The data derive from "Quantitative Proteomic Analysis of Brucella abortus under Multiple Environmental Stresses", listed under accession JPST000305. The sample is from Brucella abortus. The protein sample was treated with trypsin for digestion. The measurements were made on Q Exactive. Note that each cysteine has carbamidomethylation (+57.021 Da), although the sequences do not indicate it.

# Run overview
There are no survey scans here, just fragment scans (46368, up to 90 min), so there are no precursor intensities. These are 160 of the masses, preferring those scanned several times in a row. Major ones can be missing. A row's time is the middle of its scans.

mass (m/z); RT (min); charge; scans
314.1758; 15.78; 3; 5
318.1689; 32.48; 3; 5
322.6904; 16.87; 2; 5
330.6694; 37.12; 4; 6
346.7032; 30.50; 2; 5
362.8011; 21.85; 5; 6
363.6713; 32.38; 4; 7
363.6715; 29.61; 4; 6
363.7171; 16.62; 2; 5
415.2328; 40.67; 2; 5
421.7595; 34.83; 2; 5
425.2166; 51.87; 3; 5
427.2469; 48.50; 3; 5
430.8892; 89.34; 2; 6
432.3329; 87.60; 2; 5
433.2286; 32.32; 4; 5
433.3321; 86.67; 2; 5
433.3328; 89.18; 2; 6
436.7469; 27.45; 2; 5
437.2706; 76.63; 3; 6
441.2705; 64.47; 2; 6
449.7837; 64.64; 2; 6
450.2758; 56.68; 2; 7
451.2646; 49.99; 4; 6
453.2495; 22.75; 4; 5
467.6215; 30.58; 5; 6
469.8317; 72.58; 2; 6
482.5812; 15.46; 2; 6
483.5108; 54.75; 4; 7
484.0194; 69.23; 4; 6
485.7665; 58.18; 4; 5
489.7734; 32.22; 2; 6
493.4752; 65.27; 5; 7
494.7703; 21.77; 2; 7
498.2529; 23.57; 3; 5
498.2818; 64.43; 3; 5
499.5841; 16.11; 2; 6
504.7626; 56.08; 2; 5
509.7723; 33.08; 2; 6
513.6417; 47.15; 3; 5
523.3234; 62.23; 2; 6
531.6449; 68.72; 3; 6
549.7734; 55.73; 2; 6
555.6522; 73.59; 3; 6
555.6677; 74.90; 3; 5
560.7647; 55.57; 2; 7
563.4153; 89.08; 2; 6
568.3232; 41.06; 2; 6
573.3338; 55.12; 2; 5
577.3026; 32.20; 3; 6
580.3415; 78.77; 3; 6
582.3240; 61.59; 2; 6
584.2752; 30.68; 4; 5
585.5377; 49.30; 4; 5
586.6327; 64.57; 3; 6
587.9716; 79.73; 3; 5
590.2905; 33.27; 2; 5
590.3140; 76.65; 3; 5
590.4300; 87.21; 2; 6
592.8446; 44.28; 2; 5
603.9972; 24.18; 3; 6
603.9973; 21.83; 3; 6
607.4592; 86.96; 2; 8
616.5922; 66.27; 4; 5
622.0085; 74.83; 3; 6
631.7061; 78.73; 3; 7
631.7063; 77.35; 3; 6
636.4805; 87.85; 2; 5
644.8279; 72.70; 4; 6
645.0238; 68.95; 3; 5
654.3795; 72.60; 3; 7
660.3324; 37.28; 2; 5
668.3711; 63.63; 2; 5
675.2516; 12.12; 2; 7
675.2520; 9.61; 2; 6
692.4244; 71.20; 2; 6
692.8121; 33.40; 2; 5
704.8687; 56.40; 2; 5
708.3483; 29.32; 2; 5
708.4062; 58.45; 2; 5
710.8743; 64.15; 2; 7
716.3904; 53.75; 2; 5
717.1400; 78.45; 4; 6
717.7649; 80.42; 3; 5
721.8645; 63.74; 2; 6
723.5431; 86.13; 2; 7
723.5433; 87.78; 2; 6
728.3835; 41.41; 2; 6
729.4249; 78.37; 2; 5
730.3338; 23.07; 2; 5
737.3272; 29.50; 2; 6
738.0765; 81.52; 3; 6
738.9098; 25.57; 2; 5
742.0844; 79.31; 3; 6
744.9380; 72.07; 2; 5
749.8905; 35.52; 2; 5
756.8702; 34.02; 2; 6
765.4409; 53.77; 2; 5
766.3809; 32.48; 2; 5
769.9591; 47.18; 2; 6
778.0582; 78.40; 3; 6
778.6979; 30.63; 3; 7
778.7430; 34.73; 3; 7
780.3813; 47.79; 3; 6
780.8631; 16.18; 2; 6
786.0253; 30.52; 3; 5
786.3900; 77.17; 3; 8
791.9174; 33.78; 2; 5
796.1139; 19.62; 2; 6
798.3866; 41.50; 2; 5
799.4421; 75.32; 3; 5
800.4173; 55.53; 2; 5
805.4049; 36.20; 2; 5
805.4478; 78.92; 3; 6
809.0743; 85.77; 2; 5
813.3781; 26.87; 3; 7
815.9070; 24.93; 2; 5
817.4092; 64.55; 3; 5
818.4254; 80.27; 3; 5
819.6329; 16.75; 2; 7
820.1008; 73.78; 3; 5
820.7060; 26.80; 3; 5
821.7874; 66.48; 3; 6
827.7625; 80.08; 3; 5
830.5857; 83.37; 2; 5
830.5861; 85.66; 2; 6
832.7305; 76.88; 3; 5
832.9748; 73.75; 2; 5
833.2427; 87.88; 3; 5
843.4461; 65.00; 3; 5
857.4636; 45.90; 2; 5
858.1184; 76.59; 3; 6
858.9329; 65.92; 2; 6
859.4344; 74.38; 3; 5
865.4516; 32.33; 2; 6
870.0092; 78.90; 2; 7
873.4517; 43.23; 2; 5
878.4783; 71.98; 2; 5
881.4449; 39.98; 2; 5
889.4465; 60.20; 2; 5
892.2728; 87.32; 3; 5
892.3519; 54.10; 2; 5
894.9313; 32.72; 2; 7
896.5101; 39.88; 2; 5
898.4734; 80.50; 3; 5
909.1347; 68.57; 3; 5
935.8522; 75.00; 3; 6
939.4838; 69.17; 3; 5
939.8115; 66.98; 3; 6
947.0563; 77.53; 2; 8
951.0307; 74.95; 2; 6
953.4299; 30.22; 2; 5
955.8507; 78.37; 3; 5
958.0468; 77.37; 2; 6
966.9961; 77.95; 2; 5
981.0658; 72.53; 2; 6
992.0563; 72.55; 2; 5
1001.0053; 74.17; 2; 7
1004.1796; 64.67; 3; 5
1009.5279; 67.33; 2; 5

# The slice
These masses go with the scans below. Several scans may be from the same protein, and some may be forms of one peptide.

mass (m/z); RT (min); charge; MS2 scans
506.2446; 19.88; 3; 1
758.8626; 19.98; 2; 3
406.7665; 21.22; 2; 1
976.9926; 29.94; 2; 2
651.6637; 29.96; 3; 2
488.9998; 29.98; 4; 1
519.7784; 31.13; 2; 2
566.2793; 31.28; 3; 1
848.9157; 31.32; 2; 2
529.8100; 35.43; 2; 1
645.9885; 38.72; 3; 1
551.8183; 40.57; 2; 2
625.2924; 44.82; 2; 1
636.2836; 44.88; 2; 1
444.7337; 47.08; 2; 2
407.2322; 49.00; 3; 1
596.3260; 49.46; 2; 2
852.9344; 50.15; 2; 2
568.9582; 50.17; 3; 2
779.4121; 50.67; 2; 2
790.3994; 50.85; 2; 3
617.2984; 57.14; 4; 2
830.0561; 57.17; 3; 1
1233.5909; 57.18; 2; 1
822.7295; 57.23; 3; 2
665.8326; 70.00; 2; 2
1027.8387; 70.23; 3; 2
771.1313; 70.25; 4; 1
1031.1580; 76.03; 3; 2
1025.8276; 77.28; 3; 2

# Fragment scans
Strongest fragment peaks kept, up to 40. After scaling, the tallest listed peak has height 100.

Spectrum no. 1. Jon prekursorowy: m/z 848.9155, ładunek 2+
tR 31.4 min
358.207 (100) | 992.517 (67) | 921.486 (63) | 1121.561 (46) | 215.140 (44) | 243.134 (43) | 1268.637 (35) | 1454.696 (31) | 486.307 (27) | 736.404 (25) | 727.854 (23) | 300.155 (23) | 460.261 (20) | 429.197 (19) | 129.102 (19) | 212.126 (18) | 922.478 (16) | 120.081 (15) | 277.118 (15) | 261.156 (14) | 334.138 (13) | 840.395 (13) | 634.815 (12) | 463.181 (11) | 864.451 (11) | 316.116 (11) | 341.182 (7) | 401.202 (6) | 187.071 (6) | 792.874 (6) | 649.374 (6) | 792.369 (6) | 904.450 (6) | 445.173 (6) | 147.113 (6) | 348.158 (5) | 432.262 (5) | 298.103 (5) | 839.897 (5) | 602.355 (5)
Fragment annotation: F immonium (120.081), y1-H2O+ (129.102), y1+ (147.113), internal-EG (187.071), a2+ (215.140), b2+ (243.134), y2+ (261.156), internal-EF (277.118), internal-EGE-H2O (298.103), b3+ (300.155), internal-EGE (316.116), internal-GEF (334.138), y3-NH3+ (341.182), internal-FEA (348.158), y3+ (358.207), a4+ (401.202), b4+ (429.197), internal-EGEF (463.181), y4+ (486.307), y11++ (634.815), y5+ (649.374), y13++ (727.854), y6+ (736.404), y14++ (792.369), y14++ isotope (792.874), precursor-H2O++ (839.897), precursor-NH3++ (840.395), y7+ (864.451), y8-NH3+ (904.450), y8+ (921.486), y9+ (992.517), y10+ (1121.561), y11+ (1268.637), y13+ (1454.696)
Best match: LEGEFEAGQSYKPNK
Confidence in the match: 0.99
From: 2-oxoglutarate dehydrogenase E1 component (sucA, Q57AX5)

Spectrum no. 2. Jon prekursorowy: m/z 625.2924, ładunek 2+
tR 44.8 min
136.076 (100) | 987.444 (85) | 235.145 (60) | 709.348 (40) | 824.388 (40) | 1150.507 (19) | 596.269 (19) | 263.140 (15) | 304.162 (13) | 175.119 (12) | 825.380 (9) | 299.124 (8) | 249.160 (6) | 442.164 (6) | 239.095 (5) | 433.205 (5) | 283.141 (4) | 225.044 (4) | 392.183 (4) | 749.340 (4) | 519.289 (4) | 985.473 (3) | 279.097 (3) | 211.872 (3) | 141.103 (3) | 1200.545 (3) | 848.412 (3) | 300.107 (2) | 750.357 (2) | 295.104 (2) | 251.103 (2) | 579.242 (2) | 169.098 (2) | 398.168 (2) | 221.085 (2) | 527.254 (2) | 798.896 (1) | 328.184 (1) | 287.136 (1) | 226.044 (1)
Fragment annotation: Y immonium (136.076), y1+ (175.119), a2+ (235.145), internal-YD-CO (251.103), b2+ (263.140), internal-YD (279.097), y2-NH3+ (287.136), y2+ (304.162), internal-YDL (392.183), y3+ (433.205), internal-YYD (442.164), y4-NH3+ (579.242), y4+ (596.269), y5+ (709.348), y6+ (824.388), y7+ (987.444), y8+ (1150.507)
Best match: VYYDLYEER
Confidence in the match: 0.99
From: 2-oxoglutarate dehydrogenase E1 component (sucA, Q57AX5)
Probable second peptide in the scan: YLPANISQHVDDVTGSR (3+), giving y5+ (519.289), y7+ (749.340), y8+ (848.412), y9+ (985.473)

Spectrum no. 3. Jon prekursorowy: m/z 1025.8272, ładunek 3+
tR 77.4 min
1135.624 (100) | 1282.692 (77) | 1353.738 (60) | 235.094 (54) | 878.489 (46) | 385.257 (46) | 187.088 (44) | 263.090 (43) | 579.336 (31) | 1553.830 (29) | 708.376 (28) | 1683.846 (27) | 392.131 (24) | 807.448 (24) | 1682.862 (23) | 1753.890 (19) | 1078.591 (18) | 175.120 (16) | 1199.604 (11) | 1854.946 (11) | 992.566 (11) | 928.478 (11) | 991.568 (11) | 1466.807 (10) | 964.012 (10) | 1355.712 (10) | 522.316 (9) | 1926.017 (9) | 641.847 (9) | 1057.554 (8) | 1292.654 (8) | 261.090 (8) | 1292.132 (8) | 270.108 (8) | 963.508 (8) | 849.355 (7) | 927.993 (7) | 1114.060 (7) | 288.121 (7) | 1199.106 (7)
Fragment annotation: y1+ (175.120), a2+ (235.094), internal-ME (261.090), b2+ (263.090), internal-ETG-H2O (270.108), internal-ETG (288.121), y3+ (385.257), b3+ (392.131), y4+ (522.316), y5+ (579.336), y12++ (641.847), y6+ (708.376), y7+ (807.448), b8+ (849.355), y8+ (878.489), y18++ (927.993), y19++ (963.508), y19++ isotope (964.012), y9+ (991.568), y9+ isotope (992.566), y10+ (1078.591), y21++ (1114.060), y11+ (1135.624), y23++ (1199.106), y23++ isotope (1199.604), y12+ (1282.692), y25++ (1292.132), y13+ (1353.738), y14+ (1466.807), y15+ (1553.830), y16+ (1682.862), y17+ (1753.890), y18+ (1854.946), y19+ (1926.017)
Best match: MMETGEGIDWATAESLAFGSLAVEGHPIR
Confidence in the match: 0.99
From: 2-oxoglutarate dehydrogenase E1 component (sucA, Q57AX5)

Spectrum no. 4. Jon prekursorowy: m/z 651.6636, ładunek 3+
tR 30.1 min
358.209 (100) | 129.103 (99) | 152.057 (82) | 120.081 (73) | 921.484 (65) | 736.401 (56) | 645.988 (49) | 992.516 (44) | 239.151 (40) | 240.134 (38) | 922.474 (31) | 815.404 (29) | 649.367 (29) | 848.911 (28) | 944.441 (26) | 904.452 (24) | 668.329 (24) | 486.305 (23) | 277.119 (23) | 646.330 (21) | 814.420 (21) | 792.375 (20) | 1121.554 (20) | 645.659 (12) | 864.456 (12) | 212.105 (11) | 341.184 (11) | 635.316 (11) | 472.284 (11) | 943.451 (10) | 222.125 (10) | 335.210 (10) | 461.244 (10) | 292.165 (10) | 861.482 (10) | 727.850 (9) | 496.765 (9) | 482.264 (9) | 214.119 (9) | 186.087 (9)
Against scan 1, this peptide measures about 256.15 Da heavier. The peaks in common include that scan's y5+, y6+, y7+, y8+, y9+, y10+, y13++ and y14++.
Fragment annotation: F immonium (120.081), y1-H2O+ (129.103), internal-GQ (186.087), internal-PN (212.105), b2-H2O+ (239.151), b2-NH3+ (240.134), internal-EF (277.119), internal-YK (292.165), y3-NH3+ (341.184), y3+ (358.209), y8++ (461.244), b4-NH3+ (482.264), y4+ (486.305), y9++ (496.765), precursor-H2O+++ (645.659), precursor-NH3+++ (645.988), y5+ (649.367), b6-NH3+ (668.329), y13++ (727.850), y6+ (736.401), y14++ (792.375), y15++ (848.911), y7+ (864.456), y8-NH3+ (904.452), y8+ (921.484), b8-H2O+ (943.451), b8-NH3+ (944.441), y9+ (992.516), y10+ (1121.554)
Best match: QKLEGEFEAGQSYKPNK
Confidence in the match: 0.99
From: 2-oxoglutarate dehydrogenase E1 component (sucA, Q57AX5)

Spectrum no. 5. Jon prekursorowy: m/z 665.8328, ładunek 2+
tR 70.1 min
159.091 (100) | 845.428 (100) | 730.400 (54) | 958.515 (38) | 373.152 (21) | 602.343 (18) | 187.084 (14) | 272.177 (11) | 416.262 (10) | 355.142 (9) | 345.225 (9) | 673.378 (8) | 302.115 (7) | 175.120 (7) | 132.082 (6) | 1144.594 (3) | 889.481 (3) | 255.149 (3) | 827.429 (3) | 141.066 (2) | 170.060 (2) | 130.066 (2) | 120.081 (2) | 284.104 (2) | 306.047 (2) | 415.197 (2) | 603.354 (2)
Fragment annotation: W immonium (159.091), y1+ (175.120), internal-DW (302.115), y3+ (345.225), b3-H2O+ (355.142), b3+ (373.152), internal-DWL (415.197), y4+ (416.262), y5+ (602.343), y6+ (673.378), y7+ (730.400), y8+ (845.428), y9+ (958.515), y10+ (1144.594)
Best match: ADWLDGAWAGLR
Confidence in the match: 0.99
From: 2-oxoglutarate dehydrogenase E1 component (sucA, Q57AX5)

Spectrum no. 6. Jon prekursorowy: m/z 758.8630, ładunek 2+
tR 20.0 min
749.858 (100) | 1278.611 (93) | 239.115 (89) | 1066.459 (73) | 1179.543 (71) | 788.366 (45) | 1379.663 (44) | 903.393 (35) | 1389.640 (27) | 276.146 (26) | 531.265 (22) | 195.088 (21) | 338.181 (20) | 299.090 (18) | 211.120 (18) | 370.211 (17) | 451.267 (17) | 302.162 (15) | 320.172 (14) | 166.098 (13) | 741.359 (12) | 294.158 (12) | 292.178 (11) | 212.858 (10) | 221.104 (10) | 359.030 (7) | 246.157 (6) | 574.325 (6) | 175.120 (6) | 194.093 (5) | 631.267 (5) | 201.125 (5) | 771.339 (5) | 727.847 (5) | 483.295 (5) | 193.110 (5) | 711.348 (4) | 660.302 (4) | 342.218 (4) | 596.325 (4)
Fragment annotation: y1+ (175.120), internal-TV (201.125), a2+ (211.120), b2-H2O+ (221.104), b2+ (239.115), b3-H2O+ (320.172), b3+ (338.181), b4+ (451.267), y4+ (531.265), b5-H2O+ (596.325), y5+ (660.302), b6-H2O+ (711.348), precursor-H2O++ (749.858), y6-NH3+ (771.339), y6+ (788.366), y7+ (903.393), y8+ (1066.459), y9+ (1179.543), y10+ (1278.611), y11+ (1379.663)
Best match: HTVLYDQENQNR
Confidence in the match: 0.99
From: 2-oxoglutarate dehydrogenase E1 component (sucA, Q57AX5)

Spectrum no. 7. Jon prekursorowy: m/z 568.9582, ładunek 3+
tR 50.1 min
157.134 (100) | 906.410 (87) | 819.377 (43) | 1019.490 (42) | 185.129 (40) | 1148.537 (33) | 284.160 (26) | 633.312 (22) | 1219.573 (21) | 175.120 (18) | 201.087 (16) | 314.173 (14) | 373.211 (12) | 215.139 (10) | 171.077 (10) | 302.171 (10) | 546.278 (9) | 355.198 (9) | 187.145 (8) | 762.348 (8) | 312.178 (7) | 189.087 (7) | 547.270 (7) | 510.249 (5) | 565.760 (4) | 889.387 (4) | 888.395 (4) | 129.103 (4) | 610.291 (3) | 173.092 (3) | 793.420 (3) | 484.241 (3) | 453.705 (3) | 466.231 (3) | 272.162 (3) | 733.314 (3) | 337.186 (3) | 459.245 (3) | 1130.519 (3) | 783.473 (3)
Fragment annotation: a2+ (157.134), internal-ST-H2O (171.077), internal-AE-CO (173.092), y1+ (175.120), b2+ (185.129), internal-TL-CO (187.145), internal-ST (189.087), internal-AE (201.087), internal-TL (215.139), b3+ (272.162), internal-IST-H2O (284.160), internal-IST (302.171), y2+ (312.178), internal-LAE (314.173), b4-H2O+ (355.198), b4+ (373.211), y8++ (453.705), y3+ (459.245), y9++ (510.249), y4+ (546.278), y11++ (610.291), y5+ (633.312), y6+ (762.348), y7+ (819.377), y8-H2O+ (888.395), y8-NH3+ (889.387), y8+ (906.410), y9+ (1019.490), y10-H2O+ (1130.519), y10+ (1148.537), y11+ (1219.573)
Best match: AISTLAELSGESSFHR
Confidence in the match: 0.99
From: 2-oxoglutarate dehydrogenase E1 component (sucA, Q57AX5)

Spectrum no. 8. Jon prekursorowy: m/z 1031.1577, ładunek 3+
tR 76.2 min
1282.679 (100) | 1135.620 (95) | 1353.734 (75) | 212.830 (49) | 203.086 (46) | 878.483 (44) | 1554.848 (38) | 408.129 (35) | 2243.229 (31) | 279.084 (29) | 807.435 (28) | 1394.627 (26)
Against scan 3, the neutral mass is about 15.99 Da heavier. The peaks in common include that scan's y7+, y8+, y11+, y12+ and y13+. Moved by the same mass: scan 3's b2+ to 279.084, b3+ to 408.129.
Fragment annotation: b2+ (279.084), b3+ (408.129), y7+ (807.435), y8+ (878.483), y11+ (1135.620), y12+ (1282.679), y13+ (1353.734)
Best match: M[Oxidation]METGEGIDWATAESLAFGSLAVEGHPIR
Confidence in the match: 0.60
Runners-up: MM[Oxidation]ETGEGIDWATAESLAFGSLAVEGHPIR - 0.25
From: 2-oxoglutarate dehydrogenase E1 component (sucA, Q57AX5)

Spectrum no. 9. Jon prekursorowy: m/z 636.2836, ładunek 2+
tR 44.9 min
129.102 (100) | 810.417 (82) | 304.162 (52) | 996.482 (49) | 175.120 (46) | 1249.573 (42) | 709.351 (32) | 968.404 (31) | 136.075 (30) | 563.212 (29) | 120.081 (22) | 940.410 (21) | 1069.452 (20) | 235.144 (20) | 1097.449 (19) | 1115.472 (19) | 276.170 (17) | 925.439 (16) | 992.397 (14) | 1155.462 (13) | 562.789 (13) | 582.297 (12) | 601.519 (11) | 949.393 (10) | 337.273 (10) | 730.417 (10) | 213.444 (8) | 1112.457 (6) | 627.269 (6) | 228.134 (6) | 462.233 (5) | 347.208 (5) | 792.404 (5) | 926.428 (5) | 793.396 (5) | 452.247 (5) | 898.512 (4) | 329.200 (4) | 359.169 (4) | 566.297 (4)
Fragment annotation: no assignments
Best match: unassigned

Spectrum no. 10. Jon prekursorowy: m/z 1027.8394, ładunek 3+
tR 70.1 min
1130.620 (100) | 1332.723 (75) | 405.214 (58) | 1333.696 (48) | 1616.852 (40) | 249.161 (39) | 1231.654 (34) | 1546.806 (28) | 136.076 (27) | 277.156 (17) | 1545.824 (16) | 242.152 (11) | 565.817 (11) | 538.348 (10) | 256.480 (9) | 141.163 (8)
Fragment annotation: Y immonium (136.076), internal-LQ (242.152), a2+ (249.161), b2+ (277.156), b3+ (405.214), y4+ (538.348), y9++ (565.817), y9+ (1130.620), y10+ (1231.654), y11+ (1332.723), y13+ (1545.824), y14+ (1616.852)
Best match: YLQLCAEDNMQVANVTTPANYFHILR
Confidence in the match: 0.90
From: 2-oxoglutarate dehydrogenase E1 component (sucA, Q57AX5)

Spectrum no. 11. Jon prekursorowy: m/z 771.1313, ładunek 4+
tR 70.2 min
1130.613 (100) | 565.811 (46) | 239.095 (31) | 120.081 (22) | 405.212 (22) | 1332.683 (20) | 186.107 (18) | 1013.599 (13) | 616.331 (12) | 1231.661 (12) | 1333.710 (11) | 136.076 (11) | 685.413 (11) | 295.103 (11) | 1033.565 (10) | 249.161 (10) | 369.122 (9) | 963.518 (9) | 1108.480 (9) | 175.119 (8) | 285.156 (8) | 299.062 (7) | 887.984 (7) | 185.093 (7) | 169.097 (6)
Same neutral mass as scan 10, in a different charge state and at about the same time. Recurring here: scan 10's b3+, y9+, y9++ and y10+.
Fragment annotation: F immonium (120.081), Y immonium (136.076), internal-PA (169.097), y1+ (175.119), a2+ (249.161), internal-VAN (285.156), b3+ (405.212), y9++ (565.811), y10++ (616.331), y5+ (685.413), y8+ (1033.565), y9+ (1130.613), y10+ (1231.661), y11+ (1332.683)
Best match: YLQLCAEDNMQVANVTTPANYFHILR
Confidence in the match: 0.90
From: 2-oxoglutarate dehydrogenase E1 component (sucA, Q57AX5)

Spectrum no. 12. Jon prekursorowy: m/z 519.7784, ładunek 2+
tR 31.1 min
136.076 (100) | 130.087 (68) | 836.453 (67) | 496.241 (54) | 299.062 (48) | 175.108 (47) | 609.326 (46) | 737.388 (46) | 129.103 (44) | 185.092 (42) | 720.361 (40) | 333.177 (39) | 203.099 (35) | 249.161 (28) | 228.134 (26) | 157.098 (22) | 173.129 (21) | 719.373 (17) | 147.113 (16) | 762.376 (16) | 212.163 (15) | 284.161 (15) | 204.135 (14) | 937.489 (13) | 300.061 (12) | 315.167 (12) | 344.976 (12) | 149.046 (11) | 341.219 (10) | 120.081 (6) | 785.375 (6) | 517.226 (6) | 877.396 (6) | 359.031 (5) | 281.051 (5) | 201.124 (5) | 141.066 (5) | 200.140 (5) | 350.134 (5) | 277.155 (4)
Fragment annotation: y1-H2O+ (129.103), y1-NH3+ (130.087), Y immonium (136.076), y1+ (147.113), internal-TV-CO (173.129), a2+ (175.108), b2-H2O+ (185.092), internal-VQ-CO (200.140), internal-TV (201.124), internal-VQ (228.134), internal-LY-CO (249.161), internal-LY (277.155), b3-H2O+ (284.161), y3-H2O+ (315.167), y3+ (333.177), internal-VQL (341.219), internal-YGE (350.134), y4+ (496.241), y5+ (609.326), y6-H2O+ (719.373), y6-NH3+ (720.361), y6+ (737.388), y7+ (836.453)
Best match: TTVQLYGEK
Confidence in the match: 0.99
From: 2-oxoglutarate dehydrogenase E1 component (sucA, Q57AX5)

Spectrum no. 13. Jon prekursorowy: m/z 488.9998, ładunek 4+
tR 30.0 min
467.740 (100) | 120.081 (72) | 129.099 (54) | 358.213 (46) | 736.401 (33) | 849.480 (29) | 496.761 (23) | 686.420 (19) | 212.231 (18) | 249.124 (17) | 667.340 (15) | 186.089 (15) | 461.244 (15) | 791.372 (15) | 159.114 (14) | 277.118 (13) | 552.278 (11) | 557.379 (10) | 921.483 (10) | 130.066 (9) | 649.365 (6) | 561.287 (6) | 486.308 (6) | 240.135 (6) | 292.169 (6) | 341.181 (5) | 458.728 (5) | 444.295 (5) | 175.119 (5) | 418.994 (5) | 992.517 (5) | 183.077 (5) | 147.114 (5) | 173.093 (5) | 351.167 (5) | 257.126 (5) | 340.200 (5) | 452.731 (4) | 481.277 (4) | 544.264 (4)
The same neutral mass as scan 4, in a different charge state and at about the same time. The peaks in common include that scan's y3+, y4+, y5+, y6+, y8+, y8++, y9+ and y9++.
Fragment annotation: F immonium (120.081), y1+ (147.114), internal-GQ (186.089), b2-NH3+ (240.135), internal-EF-CO (249.124), internal-AGQ (257.126), internal-EF (277.118), internal-YK (292.169), y3-H2O+ (340.200), y3-NH3+ (341.181), y3+ (358.213), y8-NH3++ (452.731), y8++ (461.244), b4-H2O+ (481.277), y4+ (486.308), y9++ (496.761), y10-H2O++ (552.278), y10++ (561.287), y5+ (649.365), b6-H2O+ (667.340), y6+ (736.401), y8+ (921.483), y9+ (992.517)
Best match: QKLEGEFEAGQSYKPNK
Confidence in the match: 0.99
From: 2-oxoglutarate dehydrogenase E1 component (sucA, Q57AX5)

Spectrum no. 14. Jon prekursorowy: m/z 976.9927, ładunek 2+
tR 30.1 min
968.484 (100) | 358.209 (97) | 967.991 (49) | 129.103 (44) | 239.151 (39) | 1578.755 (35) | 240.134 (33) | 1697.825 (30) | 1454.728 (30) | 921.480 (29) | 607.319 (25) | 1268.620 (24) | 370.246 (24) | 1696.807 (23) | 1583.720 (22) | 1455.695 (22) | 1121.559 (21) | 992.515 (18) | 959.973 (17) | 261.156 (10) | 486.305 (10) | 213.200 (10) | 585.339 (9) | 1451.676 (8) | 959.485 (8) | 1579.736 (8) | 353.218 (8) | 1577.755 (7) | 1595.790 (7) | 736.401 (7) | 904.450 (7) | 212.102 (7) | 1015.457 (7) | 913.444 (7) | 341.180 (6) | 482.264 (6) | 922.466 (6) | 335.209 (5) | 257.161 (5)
Same neutral mass as scan 13, at another charge and at about the same time. Shared peaks include scan 13's y3+, y4+, y6+, y8+ and y9+.
Fragment annotation: y1-H2O+ (129.103), internal-PN (212.102), b2-H2O+ (239.151), b2-NH3+ (240.134), b2+ (257.161), y2+ (261.156), y3-NH3+ (341.180), b3-NH3+ (353.218), y3+ (358.209), b3+ (370.246), b4-NH3+ (482.264), y4+ (486.305), y6+ (736.401), y8-NH3+ (904.450), y8+ (921.480), precursor-H2O++ (967.991), precursor-NH3++ (968.484), y9+ (992.515), y10+ (1121.559), y11+ (1268.620), b14-H2O+ (1577.755), b14-NH3+ (1578.755), y14+ (1583.720), y15+ (1696.807)
Best match: QKLEGEFEAGQSYKPNK
Confidence in the match: 0.99
From: 2-oxoglutarate dehydrogenase E1 component (sucA, Q57AX5)

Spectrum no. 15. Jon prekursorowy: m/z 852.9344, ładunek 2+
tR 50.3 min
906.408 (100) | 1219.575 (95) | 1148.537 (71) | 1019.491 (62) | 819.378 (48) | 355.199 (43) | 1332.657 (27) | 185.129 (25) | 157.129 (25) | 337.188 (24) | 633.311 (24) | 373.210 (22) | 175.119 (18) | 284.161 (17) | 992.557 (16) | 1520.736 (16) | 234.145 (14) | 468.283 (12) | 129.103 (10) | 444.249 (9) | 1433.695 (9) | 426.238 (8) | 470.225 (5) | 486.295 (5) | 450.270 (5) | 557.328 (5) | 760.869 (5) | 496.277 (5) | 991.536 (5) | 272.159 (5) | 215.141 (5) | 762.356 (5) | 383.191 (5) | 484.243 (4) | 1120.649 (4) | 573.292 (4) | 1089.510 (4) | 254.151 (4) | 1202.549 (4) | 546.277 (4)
Same neutral mass as scan 7, at another charge and at about the same time. The peaks in common include that scan's y4+, y5+, y6+, y7+, y8+, y9+, y10+ and y11+.
Fragment annotation: y1+ (175.119), b2+ (185.129), internal-TL (215.141), b3-H2O+ (254.151), b3+ (272.159), b4-H2O+ (355.199), b4+ (373.210), b5-H2O+ (468.283), b5+ (486.295), y4+ (546.277), b6+ (557.328), y5+ (633.311), y14++ (760.869), y6+ (762.356), y7+ (819.378), y8+ (906.408), y9+ (1019.491), y10+ (1148.537), y11-NH3+ (1202.549), y11+ (1219.575), y12+ (1332.657), y13+ (1433.695), y14+ (1520.736)
Best match: AISTLAELSGESSFHR
Confidence in the match: 0.99
From: 2-oxoglutarate dehydrogenase E1 component (sucA, Q57AX5)

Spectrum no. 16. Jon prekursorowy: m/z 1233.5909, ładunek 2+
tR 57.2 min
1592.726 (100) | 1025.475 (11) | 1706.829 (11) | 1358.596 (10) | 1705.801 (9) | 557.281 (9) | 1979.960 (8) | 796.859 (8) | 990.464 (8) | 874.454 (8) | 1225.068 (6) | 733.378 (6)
Fragment annotation: y5+ (557.281), y15++ (796.859), b8+ (874.454), y10+ (1025.475), precursor-NH3++ (1225.068), y13+ (1358.596), y15+ (1592.726), y16+ (1705.801)
Best match: MSGLVCLLPHGFEGQGPEHSSAR
Confidence in the match: 0.60
Runners-up: none of these - 0.40
From: 2-oxoglutarate dehydrogenase E1 component (sucA, Q57AX5), if the peptide is right

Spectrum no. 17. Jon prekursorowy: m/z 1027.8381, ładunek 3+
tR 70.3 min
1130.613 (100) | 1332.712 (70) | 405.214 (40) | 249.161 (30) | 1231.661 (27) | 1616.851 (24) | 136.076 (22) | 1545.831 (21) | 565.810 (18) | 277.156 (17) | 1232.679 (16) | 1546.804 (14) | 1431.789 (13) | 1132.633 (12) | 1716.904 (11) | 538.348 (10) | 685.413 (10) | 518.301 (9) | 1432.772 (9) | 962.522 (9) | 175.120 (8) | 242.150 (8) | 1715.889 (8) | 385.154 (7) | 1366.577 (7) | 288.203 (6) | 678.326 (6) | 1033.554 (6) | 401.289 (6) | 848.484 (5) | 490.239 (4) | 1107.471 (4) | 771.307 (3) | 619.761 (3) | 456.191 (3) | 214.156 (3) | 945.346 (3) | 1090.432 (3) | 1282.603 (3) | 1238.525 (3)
Same neutral mass as scan 11, at another charge and at about the same time. The peaks in common include scan 11's b3+, y1+, y5+, y8+, y9+, y9++, y10+ and y11+.
Fragment annotation: Y immonium (136.076), y1+ (175.120), internal-LQ-CO (214.156), internal-LQ (242.150), a2+ (249.161), b2+ (277.156), y2+ (288.203), y3+ (401.289), b3+ (405.214), b4+ (518.301), y4+ (538.348), y9++ (565.810), b5+ (678.326), y5+ (685.413), y6+ (848.484), y7+ (962.522), y8+ (1033.554), b9-NH3+ (1090.432), b9+ (1107.471), y9+ (1130.613), y10+ (1231.661), b10+ (1238.525), y22++ (1282.603), y11+ (1332.712), b11+ (1366.577), y12+ (1431.789), y13+ (1545.831), y14+ (1616.851), y15+ (1715.889), y15+ isotope (1716.904)
Best match: YLQLCAEDNMQVANVTTPANYFHILR
Confidence in the match: 0.99
From: 2-oxoglutarate dehydrogenase E1 component (sucA, Q57AX5)

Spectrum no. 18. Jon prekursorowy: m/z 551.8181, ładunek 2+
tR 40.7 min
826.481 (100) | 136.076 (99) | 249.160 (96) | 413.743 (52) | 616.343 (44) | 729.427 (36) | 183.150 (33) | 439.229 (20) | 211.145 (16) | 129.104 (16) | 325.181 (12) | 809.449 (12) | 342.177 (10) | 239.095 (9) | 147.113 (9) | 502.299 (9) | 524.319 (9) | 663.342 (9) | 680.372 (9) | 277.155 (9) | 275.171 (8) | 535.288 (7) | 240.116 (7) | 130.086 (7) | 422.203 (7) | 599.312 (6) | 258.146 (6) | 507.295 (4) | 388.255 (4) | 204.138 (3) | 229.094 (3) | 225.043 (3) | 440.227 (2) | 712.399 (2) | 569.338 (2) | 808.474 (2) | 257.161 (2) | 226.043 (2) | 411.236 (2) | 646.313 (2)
Fragment annotation: y1-H2O+ (129.104), y1-NH3+ (130.086), Y immonium (136.076), y1+ (147.113), internal-IP-CO (183.150), internal-IP (211.145), internal-NN (229.094), a2+ (249.160), y2-H2O+ (257.161), y2-NH3+ (258.146), y2+ (275.171), b2+ (277.155), internal-LNN (342.177), y3+ (388.255), y7++ (413.743), internal-PLNN (439.229), y4+ (502.299), y5-NH3+ (599.312), y5+ (616.343), internal-PLNNLQ (680.372), y6-NH3+ (712.399), y6+ (729.427), y7-NH3+ (809.449), y7+ (826.481)
Best match: YIPLNNLQK
Confidence in the match: 0.99
From: 2-oxoglutarate dehydrogenase E1 component (sucA, Q57AX5)

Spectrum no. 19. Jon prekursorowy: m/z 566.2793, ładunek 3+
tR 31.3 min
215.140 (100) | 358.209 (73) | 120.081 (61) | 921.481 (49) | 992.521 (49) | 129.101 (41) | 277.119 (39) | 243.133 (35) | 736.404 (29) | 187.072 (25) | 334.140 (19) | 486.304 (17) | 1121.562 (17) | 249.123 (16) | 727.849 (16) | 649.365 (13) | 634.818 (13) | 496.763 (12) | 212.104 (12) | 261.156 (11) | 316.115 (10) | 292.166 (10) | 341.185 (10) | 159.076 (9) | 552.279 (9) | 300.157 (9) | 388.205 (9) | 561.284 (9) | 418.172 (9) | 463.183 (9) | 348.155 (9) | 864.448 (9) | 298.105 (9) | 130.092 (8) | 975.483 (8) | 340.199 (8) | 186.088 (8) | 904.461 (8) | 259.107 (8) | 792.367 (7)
Same neutral mass as scan 1, in a different charge state and at about the same time. The peaks in common include scan 1's y5+, y6+, y8+, y9+, y10+, y11++, y13++ and y14++.
Fragment annotation: F immonium (120.081), internal-EG-CO (159.076), internal-GQ (186.088), internal-EG (187.072), internal-PN (212.104), a2+ (215.140), b2+ (243.133), internal-EF-CO (249.123), internal-EF-H2O (259.107), y2+ (261.156), internal-EF (277.119), internal-YK (292.166), internal-EGE-H2O (298.105), b3+ (300.157), internal-EGE (316.115), internal-GEF (334.140), y3-H2O+ (340.199), y3-NH3+ (341.185), internal-FEA (348.155), y3+ (358.209), internal-EGEF (463.183), y4+ (486.304), y9++ (496.763), y10-H2O++ (552.279), y10++ (561.284), y11++ (634.818), y5+ (649.365), y13++ (727.849), y6+ (736.404), y14++ (792.367), y8-NH3+ (904.461), y8+ (921.481), y9-NH3+ (975.483), y9+ (992.521), y10+ (1121.562)
Best match: LEGEFEAGQSYKPNK
Confidence in the match: 0.99
From: 2-oxoglutarate dehydrogenase E1 component (sucA, Q57AX5)

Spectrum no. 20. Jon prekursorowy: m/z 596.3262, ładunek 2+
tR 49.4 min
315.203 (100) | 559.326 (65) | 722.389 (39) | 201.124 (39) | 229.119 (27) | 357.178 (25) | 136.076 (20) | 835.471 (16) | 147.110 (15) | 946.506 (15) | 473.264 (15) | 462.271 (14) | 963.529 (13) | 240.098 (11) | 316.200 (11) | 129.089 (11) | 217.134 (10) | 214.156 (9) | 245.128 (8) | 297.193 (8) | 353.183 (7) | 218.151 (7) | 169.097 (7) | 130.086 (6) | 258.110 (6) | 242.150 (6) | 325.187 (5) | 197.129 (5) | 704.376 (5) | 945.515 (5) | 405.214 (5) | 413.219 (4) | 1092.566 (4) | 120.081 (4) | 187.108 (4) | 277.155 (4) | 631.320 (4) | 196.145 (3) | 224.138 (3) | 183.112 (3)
Fragment annotation: F immonium (120.081), y1-NH3+ (130.086), Y immonium (136.076), y1+ (147.110), internal-PA (169.097), a2+ (201.124), internal-QL-CO (214.156), internal-PF-CO (217.134), y2+ (218.151), b2+ (229.119), internal-EQ-H2O (240.098), internal-QL (242.150), internal-PF (245.128), internal-EQ (258.110), internal-LY (277.155), y3-H2O+ (297.193), y3+ (315.203), y6-NH3++ (353.183), b3+ (357.178), internal-QLY (405.214), internal-PFPA (413.219), y4+ (462.271), y5+ (559.326), y6+ (722.389), y7+ (835.471), y8-NH3+ (946.506), y8+ (963.529), y9+ (1092.566)
Best match: VEQLYPFPAK
Confidence in the match: 0.99
From: 2-oxoglutarate dehydrogenase E1 component (sucA, Q57AX5)

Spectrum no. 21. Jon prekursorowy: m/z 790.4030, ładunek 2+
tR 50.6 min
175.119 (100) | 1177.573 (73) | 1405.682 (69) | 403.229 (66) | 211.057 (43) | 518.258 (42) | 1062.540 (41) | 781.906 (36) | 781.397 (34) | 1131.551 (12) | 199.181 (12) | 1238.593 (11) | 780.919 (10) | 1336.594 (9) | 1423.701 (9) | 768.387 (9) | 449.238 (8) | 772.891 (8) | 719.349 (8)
Fragment annotation: y1+ (175.119), a2+ (199.181), y3+ (403.229), b4+ (449.238), y4+ (518.258), precursor-H2O++ (781.397), precursor-H2O++ isotope (781.906), b10+ (1062.540), b11+ (1177.573), y12-NH3+ (1336.594), b13+ (1405.682)
Best match: LIAEGLVTQDDIDR and a sodium ion in place of a proton (+21.982 Da), position not fixed by the fragments
Confidence in the match: 0.35
Runners-up: none of these - 0.65
From: 2-oxoglutarate dehydrogenase E1 component (sucA, Q57AX5), if the peptide is right

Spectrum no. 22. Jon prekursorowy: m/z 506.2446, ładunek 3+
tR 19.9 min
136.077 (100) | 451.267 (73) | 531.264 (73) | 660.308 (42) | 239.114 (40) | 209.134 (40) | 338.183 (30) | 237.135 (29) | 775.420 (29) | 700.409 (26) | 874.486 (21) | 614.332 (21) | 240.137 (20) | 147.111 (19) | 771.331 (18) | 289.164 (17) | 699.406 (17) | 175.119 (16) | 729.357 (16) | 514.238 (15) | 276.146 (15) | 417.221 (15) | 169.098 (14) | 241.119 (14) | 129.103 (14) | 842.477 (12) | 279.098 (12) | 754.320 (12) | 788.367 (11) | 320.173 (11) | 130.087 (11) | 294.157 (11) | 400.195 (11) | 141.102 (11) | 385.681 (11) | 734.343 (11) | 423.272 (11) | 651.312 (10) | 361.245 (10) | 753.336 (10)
Same neutral mass as scan 6, at another charge and at about the same time. The peaks in common include scan 6's b2+, b3+, b4+, y1+, y4+, y5+ and y6+.
Fragment annotation: Y immonium (136.077), y1+ (175.119), b2+ (239.114), internal-YD (279.098), y2+ (289.164), b3-H2O+ (320.173), b3+ (338.183), y6-H2O++ (385.681), y3-NH3+ (400.195), y3+ (417.221), a4+ (423.272), b4+ (451.267), y4-NH3+ (514.238), y4+ (531.264), b5+ (614.332), y5+ (660.308), b6+ (729.357), y6+ (788.367)
Best match: HTVLYDQENQNR
Confidence in the match: 0.99
From: 2-oxoglutarate dehydrogenase E1 component (sucA, Q57AX5)
Probable second peptide in the scan: HVEGEVTLK (2+), giving y1+ (147.111), b2+ (237.135), y3+ (361.245), b6+ (651.312), y7+ (775.420), y8+ (874.486)

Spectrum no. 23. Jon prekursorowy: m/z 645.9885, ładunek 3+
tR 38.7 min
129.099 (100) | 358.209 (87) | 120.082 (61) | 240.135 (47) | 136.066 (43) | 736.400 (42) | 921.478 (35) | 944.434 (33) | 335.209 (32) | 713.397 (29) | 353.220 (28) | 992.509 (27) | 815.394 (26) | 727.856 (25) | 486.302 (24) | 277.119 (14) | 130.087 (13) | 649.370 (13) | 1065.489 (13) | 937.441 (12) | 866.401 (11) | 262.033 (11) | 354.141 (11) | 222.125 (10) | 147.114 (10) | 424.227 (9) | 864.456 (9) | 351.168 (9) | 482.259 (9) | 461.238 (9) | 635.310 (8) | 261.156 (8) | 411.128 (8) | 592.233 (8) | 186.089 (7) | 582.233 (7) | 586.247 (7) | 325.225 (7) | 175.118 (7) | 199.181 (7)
Against scan 4, the neutral mass is about 17.03 Da lighter. The peaks in common include that scan's y4+, y5+, y6+, y7+, y8+, y8++, y9+ and y13++.
Fragment annotation: F immonium (120.082), y1-NH3+ (130.087), y1+ (147.114), internal-GQ (186.089), b2-H2O+ (222.125), b2+ (240.135), y2+ (261.156), internal-EF (277.119), a3+ (325.225), b3-H2O+ (335.209), b3+ (353.220), y3+ (358.209), y7-NH3++ (424.227), y8++ (461.238), b4+ (482.259), y4+ (486.302), y5+ (649.370), y13++ (727.856), y6+ (736.400), b7+ (815.394), y7+ (864.456), y8+ (921.478), b8+ (944.434), y9+ (992.509)
Best match: [Gln->pyro-Glu]-QKLEGEFEAGQSYKPNK
Confidence in the match: 0.99
From: 2-oxoglutarate dehydrogenase E1 component (sucA, Q57AX5)

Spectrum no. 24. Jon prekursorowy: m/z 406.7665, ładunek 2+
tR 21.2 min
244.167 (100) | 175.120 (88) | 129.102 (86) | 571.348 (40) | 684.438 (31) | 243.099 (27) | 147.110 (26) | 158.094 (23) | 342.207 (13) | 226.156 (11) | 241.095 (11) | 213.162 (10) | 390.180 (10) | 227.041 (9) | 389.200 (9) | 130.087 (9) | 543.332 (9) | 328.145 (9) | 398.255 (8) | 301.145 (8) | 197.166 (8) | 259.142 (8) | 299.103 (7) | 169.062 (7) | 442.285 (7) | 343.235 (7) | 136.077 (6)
Fragment annotation: y1-H2O+ (129.102), y1-NH3+ (130.087), y2-H2O+ (226.156), y2+ (244.167), internal-LVE (342.207), y3+ (343.235), precursor-NH3++ (398.255), y5+ (571.348), y6+ (684.438)
Best match: KLVEVPK
Confidence in the match: 0.99
From: 2-oxoglutarate dehydrogenase E1 component (sucA, Q57AX5)

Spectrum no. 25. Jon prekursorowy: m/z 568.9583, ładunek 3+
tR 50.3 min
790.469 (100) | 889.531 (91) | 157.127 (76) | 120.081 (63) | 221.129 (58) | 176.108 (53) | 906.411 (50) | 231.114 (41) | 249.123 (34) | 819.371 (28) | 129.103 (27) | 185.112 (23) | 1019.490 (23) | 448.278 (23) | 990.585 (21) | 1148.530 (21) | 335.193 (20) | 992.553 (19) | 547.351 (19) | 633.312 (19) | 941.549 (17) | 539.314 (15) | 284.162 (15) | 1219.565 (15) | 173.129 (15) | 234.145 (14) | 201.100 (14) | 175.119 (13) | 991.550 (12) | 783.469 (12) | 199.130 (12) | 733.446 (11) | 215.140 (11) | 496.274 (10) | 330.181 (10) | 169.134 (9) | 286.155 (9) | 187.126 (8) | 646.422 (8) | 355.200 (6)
The same precursor as scan 7 and at about the same time. Shared peaks include that scan's y1+, y5+, y7+, y8+, y9+, y10+ and y11+.
Fragment annotation: F immonium (120.081), y1+ (175.119), b4-H2O+ (355.200), b6-H2O+ (539.314), y5+ (633.312), y7+ (819.371), y8+ (906.411), y9+ (1019.490), y10+ (1148.530), y11+ (1219.565)
Best match: AISTLAELSGESSFHR
Confidence in the match: 0.90
From: 2-oxoglutarate dehydrogenase E1 component (sucA, Q57AX5)
Probable second peptide in the scan: FTVGSVVLTSK (2+), giving y2+ (234.145), b2+ (249.123), y3+ (335.193), y4+ (448.278), y7+ (733.446), y8+ (790.469), y9+ (889.531), y10+ (990.585), b10+ (991.550)

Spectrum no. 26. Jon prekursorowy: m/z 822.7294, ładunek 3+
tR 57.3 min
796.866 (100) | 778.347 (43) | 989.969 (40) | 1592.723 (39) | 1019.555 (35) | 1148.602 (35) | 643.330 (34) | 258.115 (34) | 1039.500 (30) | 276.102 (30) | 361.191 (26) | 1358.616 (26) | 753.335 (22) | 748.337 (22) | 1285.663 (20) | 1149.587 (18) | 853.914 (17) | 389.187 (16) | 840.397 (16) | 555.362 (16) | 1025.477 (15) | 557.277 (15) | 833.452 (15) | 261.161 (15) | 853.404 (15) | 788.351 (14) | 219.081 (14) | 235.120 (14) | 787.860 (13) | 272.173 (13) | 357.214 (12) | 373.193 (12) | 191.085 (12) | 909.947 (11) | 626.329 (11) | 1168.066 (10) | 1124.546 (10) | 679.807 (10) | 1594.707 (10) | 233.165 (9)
Fragment annotation: a2+ (191.085), b2+ (219.081), internal-PH (235.120), b3+ (276.102), internal-SGLV (357.214), a4+ (361.191), internal-LVC (373.193), b4+ (389.187), y5+ (557.277), y13++ (679.807), y14++ (748.337), y15-H2O++ (787.860), y15-NH3++ (788.351), y15++ (796.866), y8+ (840.397), y16++ (853.404), y17++ (909.947), y18++ (989.969), y10+ (1025.477), y19++ (1039.500), y21++ (1124.546), y22++ (1168.066), y13+ (1358.616), y15+ (1592.723)
Best match: MSGLVCLLPHGFEGQGPEHSSAR
Confidence in the match: 0.99
From: 2-oxoglutarate dehydrogenase E1 component (sucA, Q57AX5)

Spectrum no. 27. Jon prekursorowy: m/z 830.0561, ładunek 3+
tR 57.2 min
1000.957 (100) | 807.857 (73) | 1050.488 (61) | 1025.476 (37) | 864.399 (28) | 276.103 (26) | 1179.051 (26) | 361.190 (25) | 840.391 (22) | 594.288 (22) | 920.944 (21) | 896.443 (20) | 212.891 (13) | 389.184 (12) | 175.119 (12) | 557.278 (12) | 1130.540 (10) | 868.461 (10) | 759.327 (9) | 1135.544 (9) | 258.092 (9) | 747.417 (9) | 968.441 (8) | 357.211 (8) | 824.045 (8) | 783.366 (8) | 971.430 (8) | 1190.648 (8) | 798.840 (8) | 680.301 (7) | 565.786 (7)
Fragment annotation: no assignments
Best match: not identified

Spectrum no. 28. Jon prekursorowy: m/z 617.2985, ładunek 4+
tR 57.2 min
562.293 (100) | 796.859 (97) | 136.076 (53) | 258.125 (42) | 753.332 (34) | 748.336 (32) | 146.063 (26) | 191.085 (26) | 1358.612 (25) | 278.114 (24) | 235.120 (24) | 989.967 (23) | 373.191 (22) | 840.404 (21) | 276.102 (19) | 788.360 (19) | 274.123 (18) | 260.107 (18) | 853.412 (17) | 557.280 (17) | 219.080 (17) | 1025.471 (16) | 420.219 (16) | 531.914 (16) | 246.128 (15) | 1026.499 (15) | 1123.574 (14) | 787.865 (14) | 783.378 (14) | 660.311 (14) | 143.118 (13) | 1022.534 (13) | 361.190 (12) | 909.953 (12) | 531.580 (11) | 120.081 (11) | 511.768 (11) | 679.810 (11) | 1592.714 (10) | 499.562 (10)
The same neutral mass as scan 26, in a different charge state and at about the same time. Shared peaks include that scan's y13+, y13++, y14++, y15+, y15++, y16++, y17++ and y18++.
Fragment annotation: F immonium (120.081), a2+ (191.085), b2+ (219.080), internal-PH (235.120), internal-CL-CO (246.128), internal-VC (260.107), internal-CL (274.123), b3+ (276.102), internal-LVC (373.191), y4+ (420.219), y15+++ (531.580), y15+++ isotope (531.914), y5+ (557.280), y18+++ (660.311), y13++ (679.810), y14++ (748.336), y7+ (783.378), y15-H2O++ (787.865), y15-NH3++ (788.360), y15++ (796.859), y8+ (840.404), y16++ (853.412), y17++ (909.953), y18++ (989.967), y10+ (1025.471), y13+ (1358.612), y15+ (1592.714)
Best match: MSGLVCLLPHGFEGQGPEHSSAR
Confidence in the match: 0.99
From: 2-oxoglutarate dehydrogenase E1 component (sucA, Q57AX5)

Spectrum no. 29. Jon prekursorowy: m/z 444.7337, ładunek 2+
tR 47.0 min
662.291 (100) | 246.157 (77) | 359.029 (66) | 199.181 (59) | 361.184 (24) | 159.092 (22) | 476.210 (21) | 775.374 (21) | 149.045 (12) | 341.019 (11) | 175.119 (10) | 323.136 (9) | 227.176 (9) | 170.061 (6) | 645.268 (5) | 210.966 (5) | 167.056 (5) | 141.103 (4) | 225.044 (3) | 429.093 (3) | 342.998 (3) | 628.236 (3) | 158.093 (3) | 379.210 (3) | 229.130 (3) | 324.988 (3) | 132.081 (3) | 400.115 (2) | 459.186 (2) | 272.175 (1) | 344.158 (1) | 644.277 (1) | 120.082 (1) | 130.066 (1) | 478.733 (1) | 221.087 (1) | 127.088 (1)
Fragment annotation: y1-NH3+ (158.093), W immonium (159.092), y1+ (175.119), a2+ (199.181), b2+ (227.176), y2-NH3+ (229.130), y2+ (246.157), y5-NH3++ (323.136), y3-NH3+ (344.158), y3+ (361.184), y4-NH3+ (459.186), y4+ (476.210), y5-H2O+ (644.277), y5-NH3+ (645.268), y5+ (662.291), y6+ (775.374)
Best match: LLWDDAR
Confidence in the match: 0.99
From: 2-oxoglutarate dehydrogenase E1 component (sucA, Q57AX5)

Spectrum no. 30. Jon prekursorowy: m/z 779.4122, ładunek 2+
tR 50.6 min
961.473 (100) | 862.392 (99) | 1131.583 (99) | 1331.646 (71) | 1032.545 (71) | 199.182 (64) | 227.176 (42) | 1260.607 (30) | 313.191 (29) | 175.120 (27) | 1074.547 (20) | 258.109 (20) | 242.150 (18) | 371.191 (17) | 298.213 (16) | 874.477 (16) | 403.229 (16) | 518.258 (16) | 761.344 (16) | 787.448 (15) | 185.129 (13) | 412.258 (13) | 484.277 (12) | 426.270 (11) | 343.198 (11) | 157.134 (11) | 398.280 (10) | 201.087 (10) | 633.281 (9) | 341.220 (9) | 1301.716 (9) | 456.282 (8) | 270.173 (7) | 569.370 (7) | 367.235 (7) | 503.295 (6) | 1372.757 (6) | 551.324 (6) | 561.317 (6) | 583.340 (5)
Fragment annotation: internal-IA-CO (157.134), y1+ (175.120), internal-IA (185.129), a2+ (199.182), internal-AE (201.087), b2+ (227.176), internal-AEG (258.109), b3+ (298.213), internal-IAEG (371.191), y3+ (403.229), a5+ (456.282), b5+ (484.277), y4+ (518.258), y5+ (633.281), y6+ (761.344), y7+ (862.392), y9+ (1074.547), y11+ (1260.607), y12+ (1331.646)
Best match: LIAEGLVTQDDIDR
Confidence in the match: 0.99
From: 2-oxoglutarate dehydrogenase E1 component (sucA, Q57AX5)

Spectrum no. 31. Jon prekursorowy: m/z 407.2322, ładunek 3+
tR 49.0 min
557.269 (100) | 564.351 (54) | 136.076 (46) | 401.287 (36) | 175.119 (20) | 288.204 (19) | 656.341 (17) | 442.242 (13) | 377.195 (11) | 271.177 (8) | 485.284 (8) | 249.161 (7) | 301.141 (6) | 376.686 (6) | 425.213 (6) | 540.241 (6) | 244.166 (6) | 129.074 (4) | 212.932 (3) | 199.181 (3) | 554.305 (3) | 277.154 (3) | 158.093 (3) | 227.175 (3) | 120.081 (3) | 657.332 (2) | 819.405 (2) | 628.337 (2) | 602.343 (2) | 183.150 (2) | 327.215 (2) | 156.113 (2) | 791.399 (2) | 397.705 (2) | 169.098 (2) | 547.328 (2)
Fragment annotation: Y immonium (136.076), y1-NH3+ (158.093), y1+ (175.119), internal-LL-CO (199.181), internal-LL (227.175), internal-YL-CO (249.161), y2-NH3+ (271.177), internal-YL (277.154), y2+ (288.204), b3+ (327.215), y3+ (401.287), b4-NH3+ (425.213), b4+ (442.242), b5-NH3+ (540.241), y4-NH3+ (547.328), b5+ (557.269), y4+ (564.351), b6+ (656.341), b7+ (819.405)
Best match: RGIDDVYLLR
Confidence in the match: 0.99
From: 2-oxoglutarate dehydrogenase E1 component (sucA, Q57AX5)

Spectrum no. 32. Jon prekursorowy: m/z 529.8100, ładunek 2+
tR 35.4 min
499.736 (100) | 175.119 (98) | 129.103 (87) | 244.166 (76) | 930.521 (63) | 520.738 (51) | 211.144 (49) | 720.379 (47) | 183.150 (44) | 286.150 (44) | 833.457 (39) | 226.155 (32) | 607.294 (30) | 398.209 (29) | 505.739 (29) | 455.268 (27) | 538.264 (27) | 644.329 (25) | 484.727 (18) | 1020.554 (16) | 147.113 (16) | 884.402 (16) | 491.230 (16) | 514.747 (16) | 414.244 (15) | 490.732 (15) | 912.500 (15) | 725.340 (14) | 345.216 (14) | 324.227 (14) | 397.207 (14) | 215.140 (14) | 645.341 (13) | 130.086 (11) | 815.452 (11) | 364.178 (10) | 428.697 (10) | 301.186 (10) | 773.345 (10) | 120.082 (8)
Fragment annotation: y1-H2O+ (129.103), y1-NH3+ (130.086), y1+ (147.113), b2+ (226.155), y2+ (244.166), internal-PLI (324.227), y3+ (345.216), internal-PLIM (455.268), y5+ (607.294), y6+ (720.379), b7+ (815.452), y7+ (833.457), b8+ (912.500), y8+ (930.521)
Best match: KPLIMMTPK
Confidence in the match: 0.99
From: 2-oxoglutarate dehydrogenase E1 component (sucA, Q57AX5)

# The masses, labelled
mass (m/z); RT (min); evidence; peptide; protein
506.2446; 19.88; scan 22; HTVLYDQENQNR; sucA
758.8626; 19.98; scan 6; HTVLYDQENQNR; sucA
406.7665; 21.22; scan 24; KLVEVPK; sucA
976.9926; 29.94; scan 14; QKLEGEFEAGQSYKPNK; sucA
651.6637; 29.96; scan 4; QKLEGEFEAGQSYKPNK; sucA
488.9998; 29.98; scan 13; QKLEGEFEAGQSYKPNK; sucA
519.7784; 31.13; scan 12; TTVQLYGEK; sucA
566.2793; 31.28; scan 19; LEGEFEAGQSYKPNK; sucA
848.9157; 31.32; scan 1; LEGEFEAGQSYKPNK; sucA
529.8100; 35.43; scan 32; KPLIMMTPK; sucA
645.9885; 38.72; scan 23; [Gln->pyro-Glu]-QKLEGEFEAGQSYKPNK; sucA
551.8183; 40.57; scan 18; YIPLNNLQK; sucA
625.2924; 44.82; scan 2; VYYDLYEER; sucA
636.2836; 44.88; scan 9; not assigned; -
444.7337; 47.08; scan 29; LLWDDAR; sucA
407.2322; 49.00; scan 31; RGIDDVYLLR; sucA
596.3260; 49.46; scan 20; VEQLYPFPAK; sucA
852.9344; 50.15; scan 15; AISTLAELSGESSFHR; sucA
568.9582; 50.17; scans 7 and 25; AISTLAELSGESSFHR; sucA
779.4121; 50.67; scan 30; LIAEGLVTQDDIDR; sucA
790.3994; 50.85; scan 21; LIAEGLVTQDDIDR and a sodium ion in place of a proton (+21.982 Da), position not fixed by the fragments (only a guess); sucA, if the peptide is right
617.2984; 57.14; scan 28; MSGLVCLLPHGFEGQGPEHSSAR; sucA
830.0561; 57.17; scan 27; not assigned; -
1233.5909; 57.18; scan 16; MSGLVCLLPHGFEGQGPEHSSAR (uncertain); sucA, if the peptide is right
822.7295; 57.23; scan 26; MSGLVCLLPHGFEGQGPEHSSAR; sucA
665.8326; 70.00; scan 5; ADWLDGAWAGLR; sucA
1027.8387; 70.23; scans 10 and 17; YLQLCAEDNMQVANVTTPANYFHILR; sucA
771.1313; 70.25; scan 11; YLQLCAEDNMQVANVTTPANYFHILR; sucA
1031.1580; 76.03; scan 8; M[Oxidation]METGEGIDWATAESLAFGSLAVEGHPIR (site uncertain); sucA
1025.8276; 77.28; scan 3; MMETGEGIDWATAESLAFGSLAVEGHPIR; sucA

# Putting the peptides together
- Scans 1, 2, 3, 4, 5, 6, 7, 8, 10, 11, 12, 13, 14, 15, 17, 18, 19, 20, 22, 23, 24, 25, 26, 28, 29, 30, 31 and 32: 17 peptides of 2-oxoglutarate dehydrogenase E1 component (sucA, Q57AX5). These scans cover residues 537-559, 566-594, 620-626, 644-672, 687-707, 771-793, 797-822, 831-839, 847-869, 894-902 and 905-924 of its 1004 residues. Scans 16 and 21 may belong here too.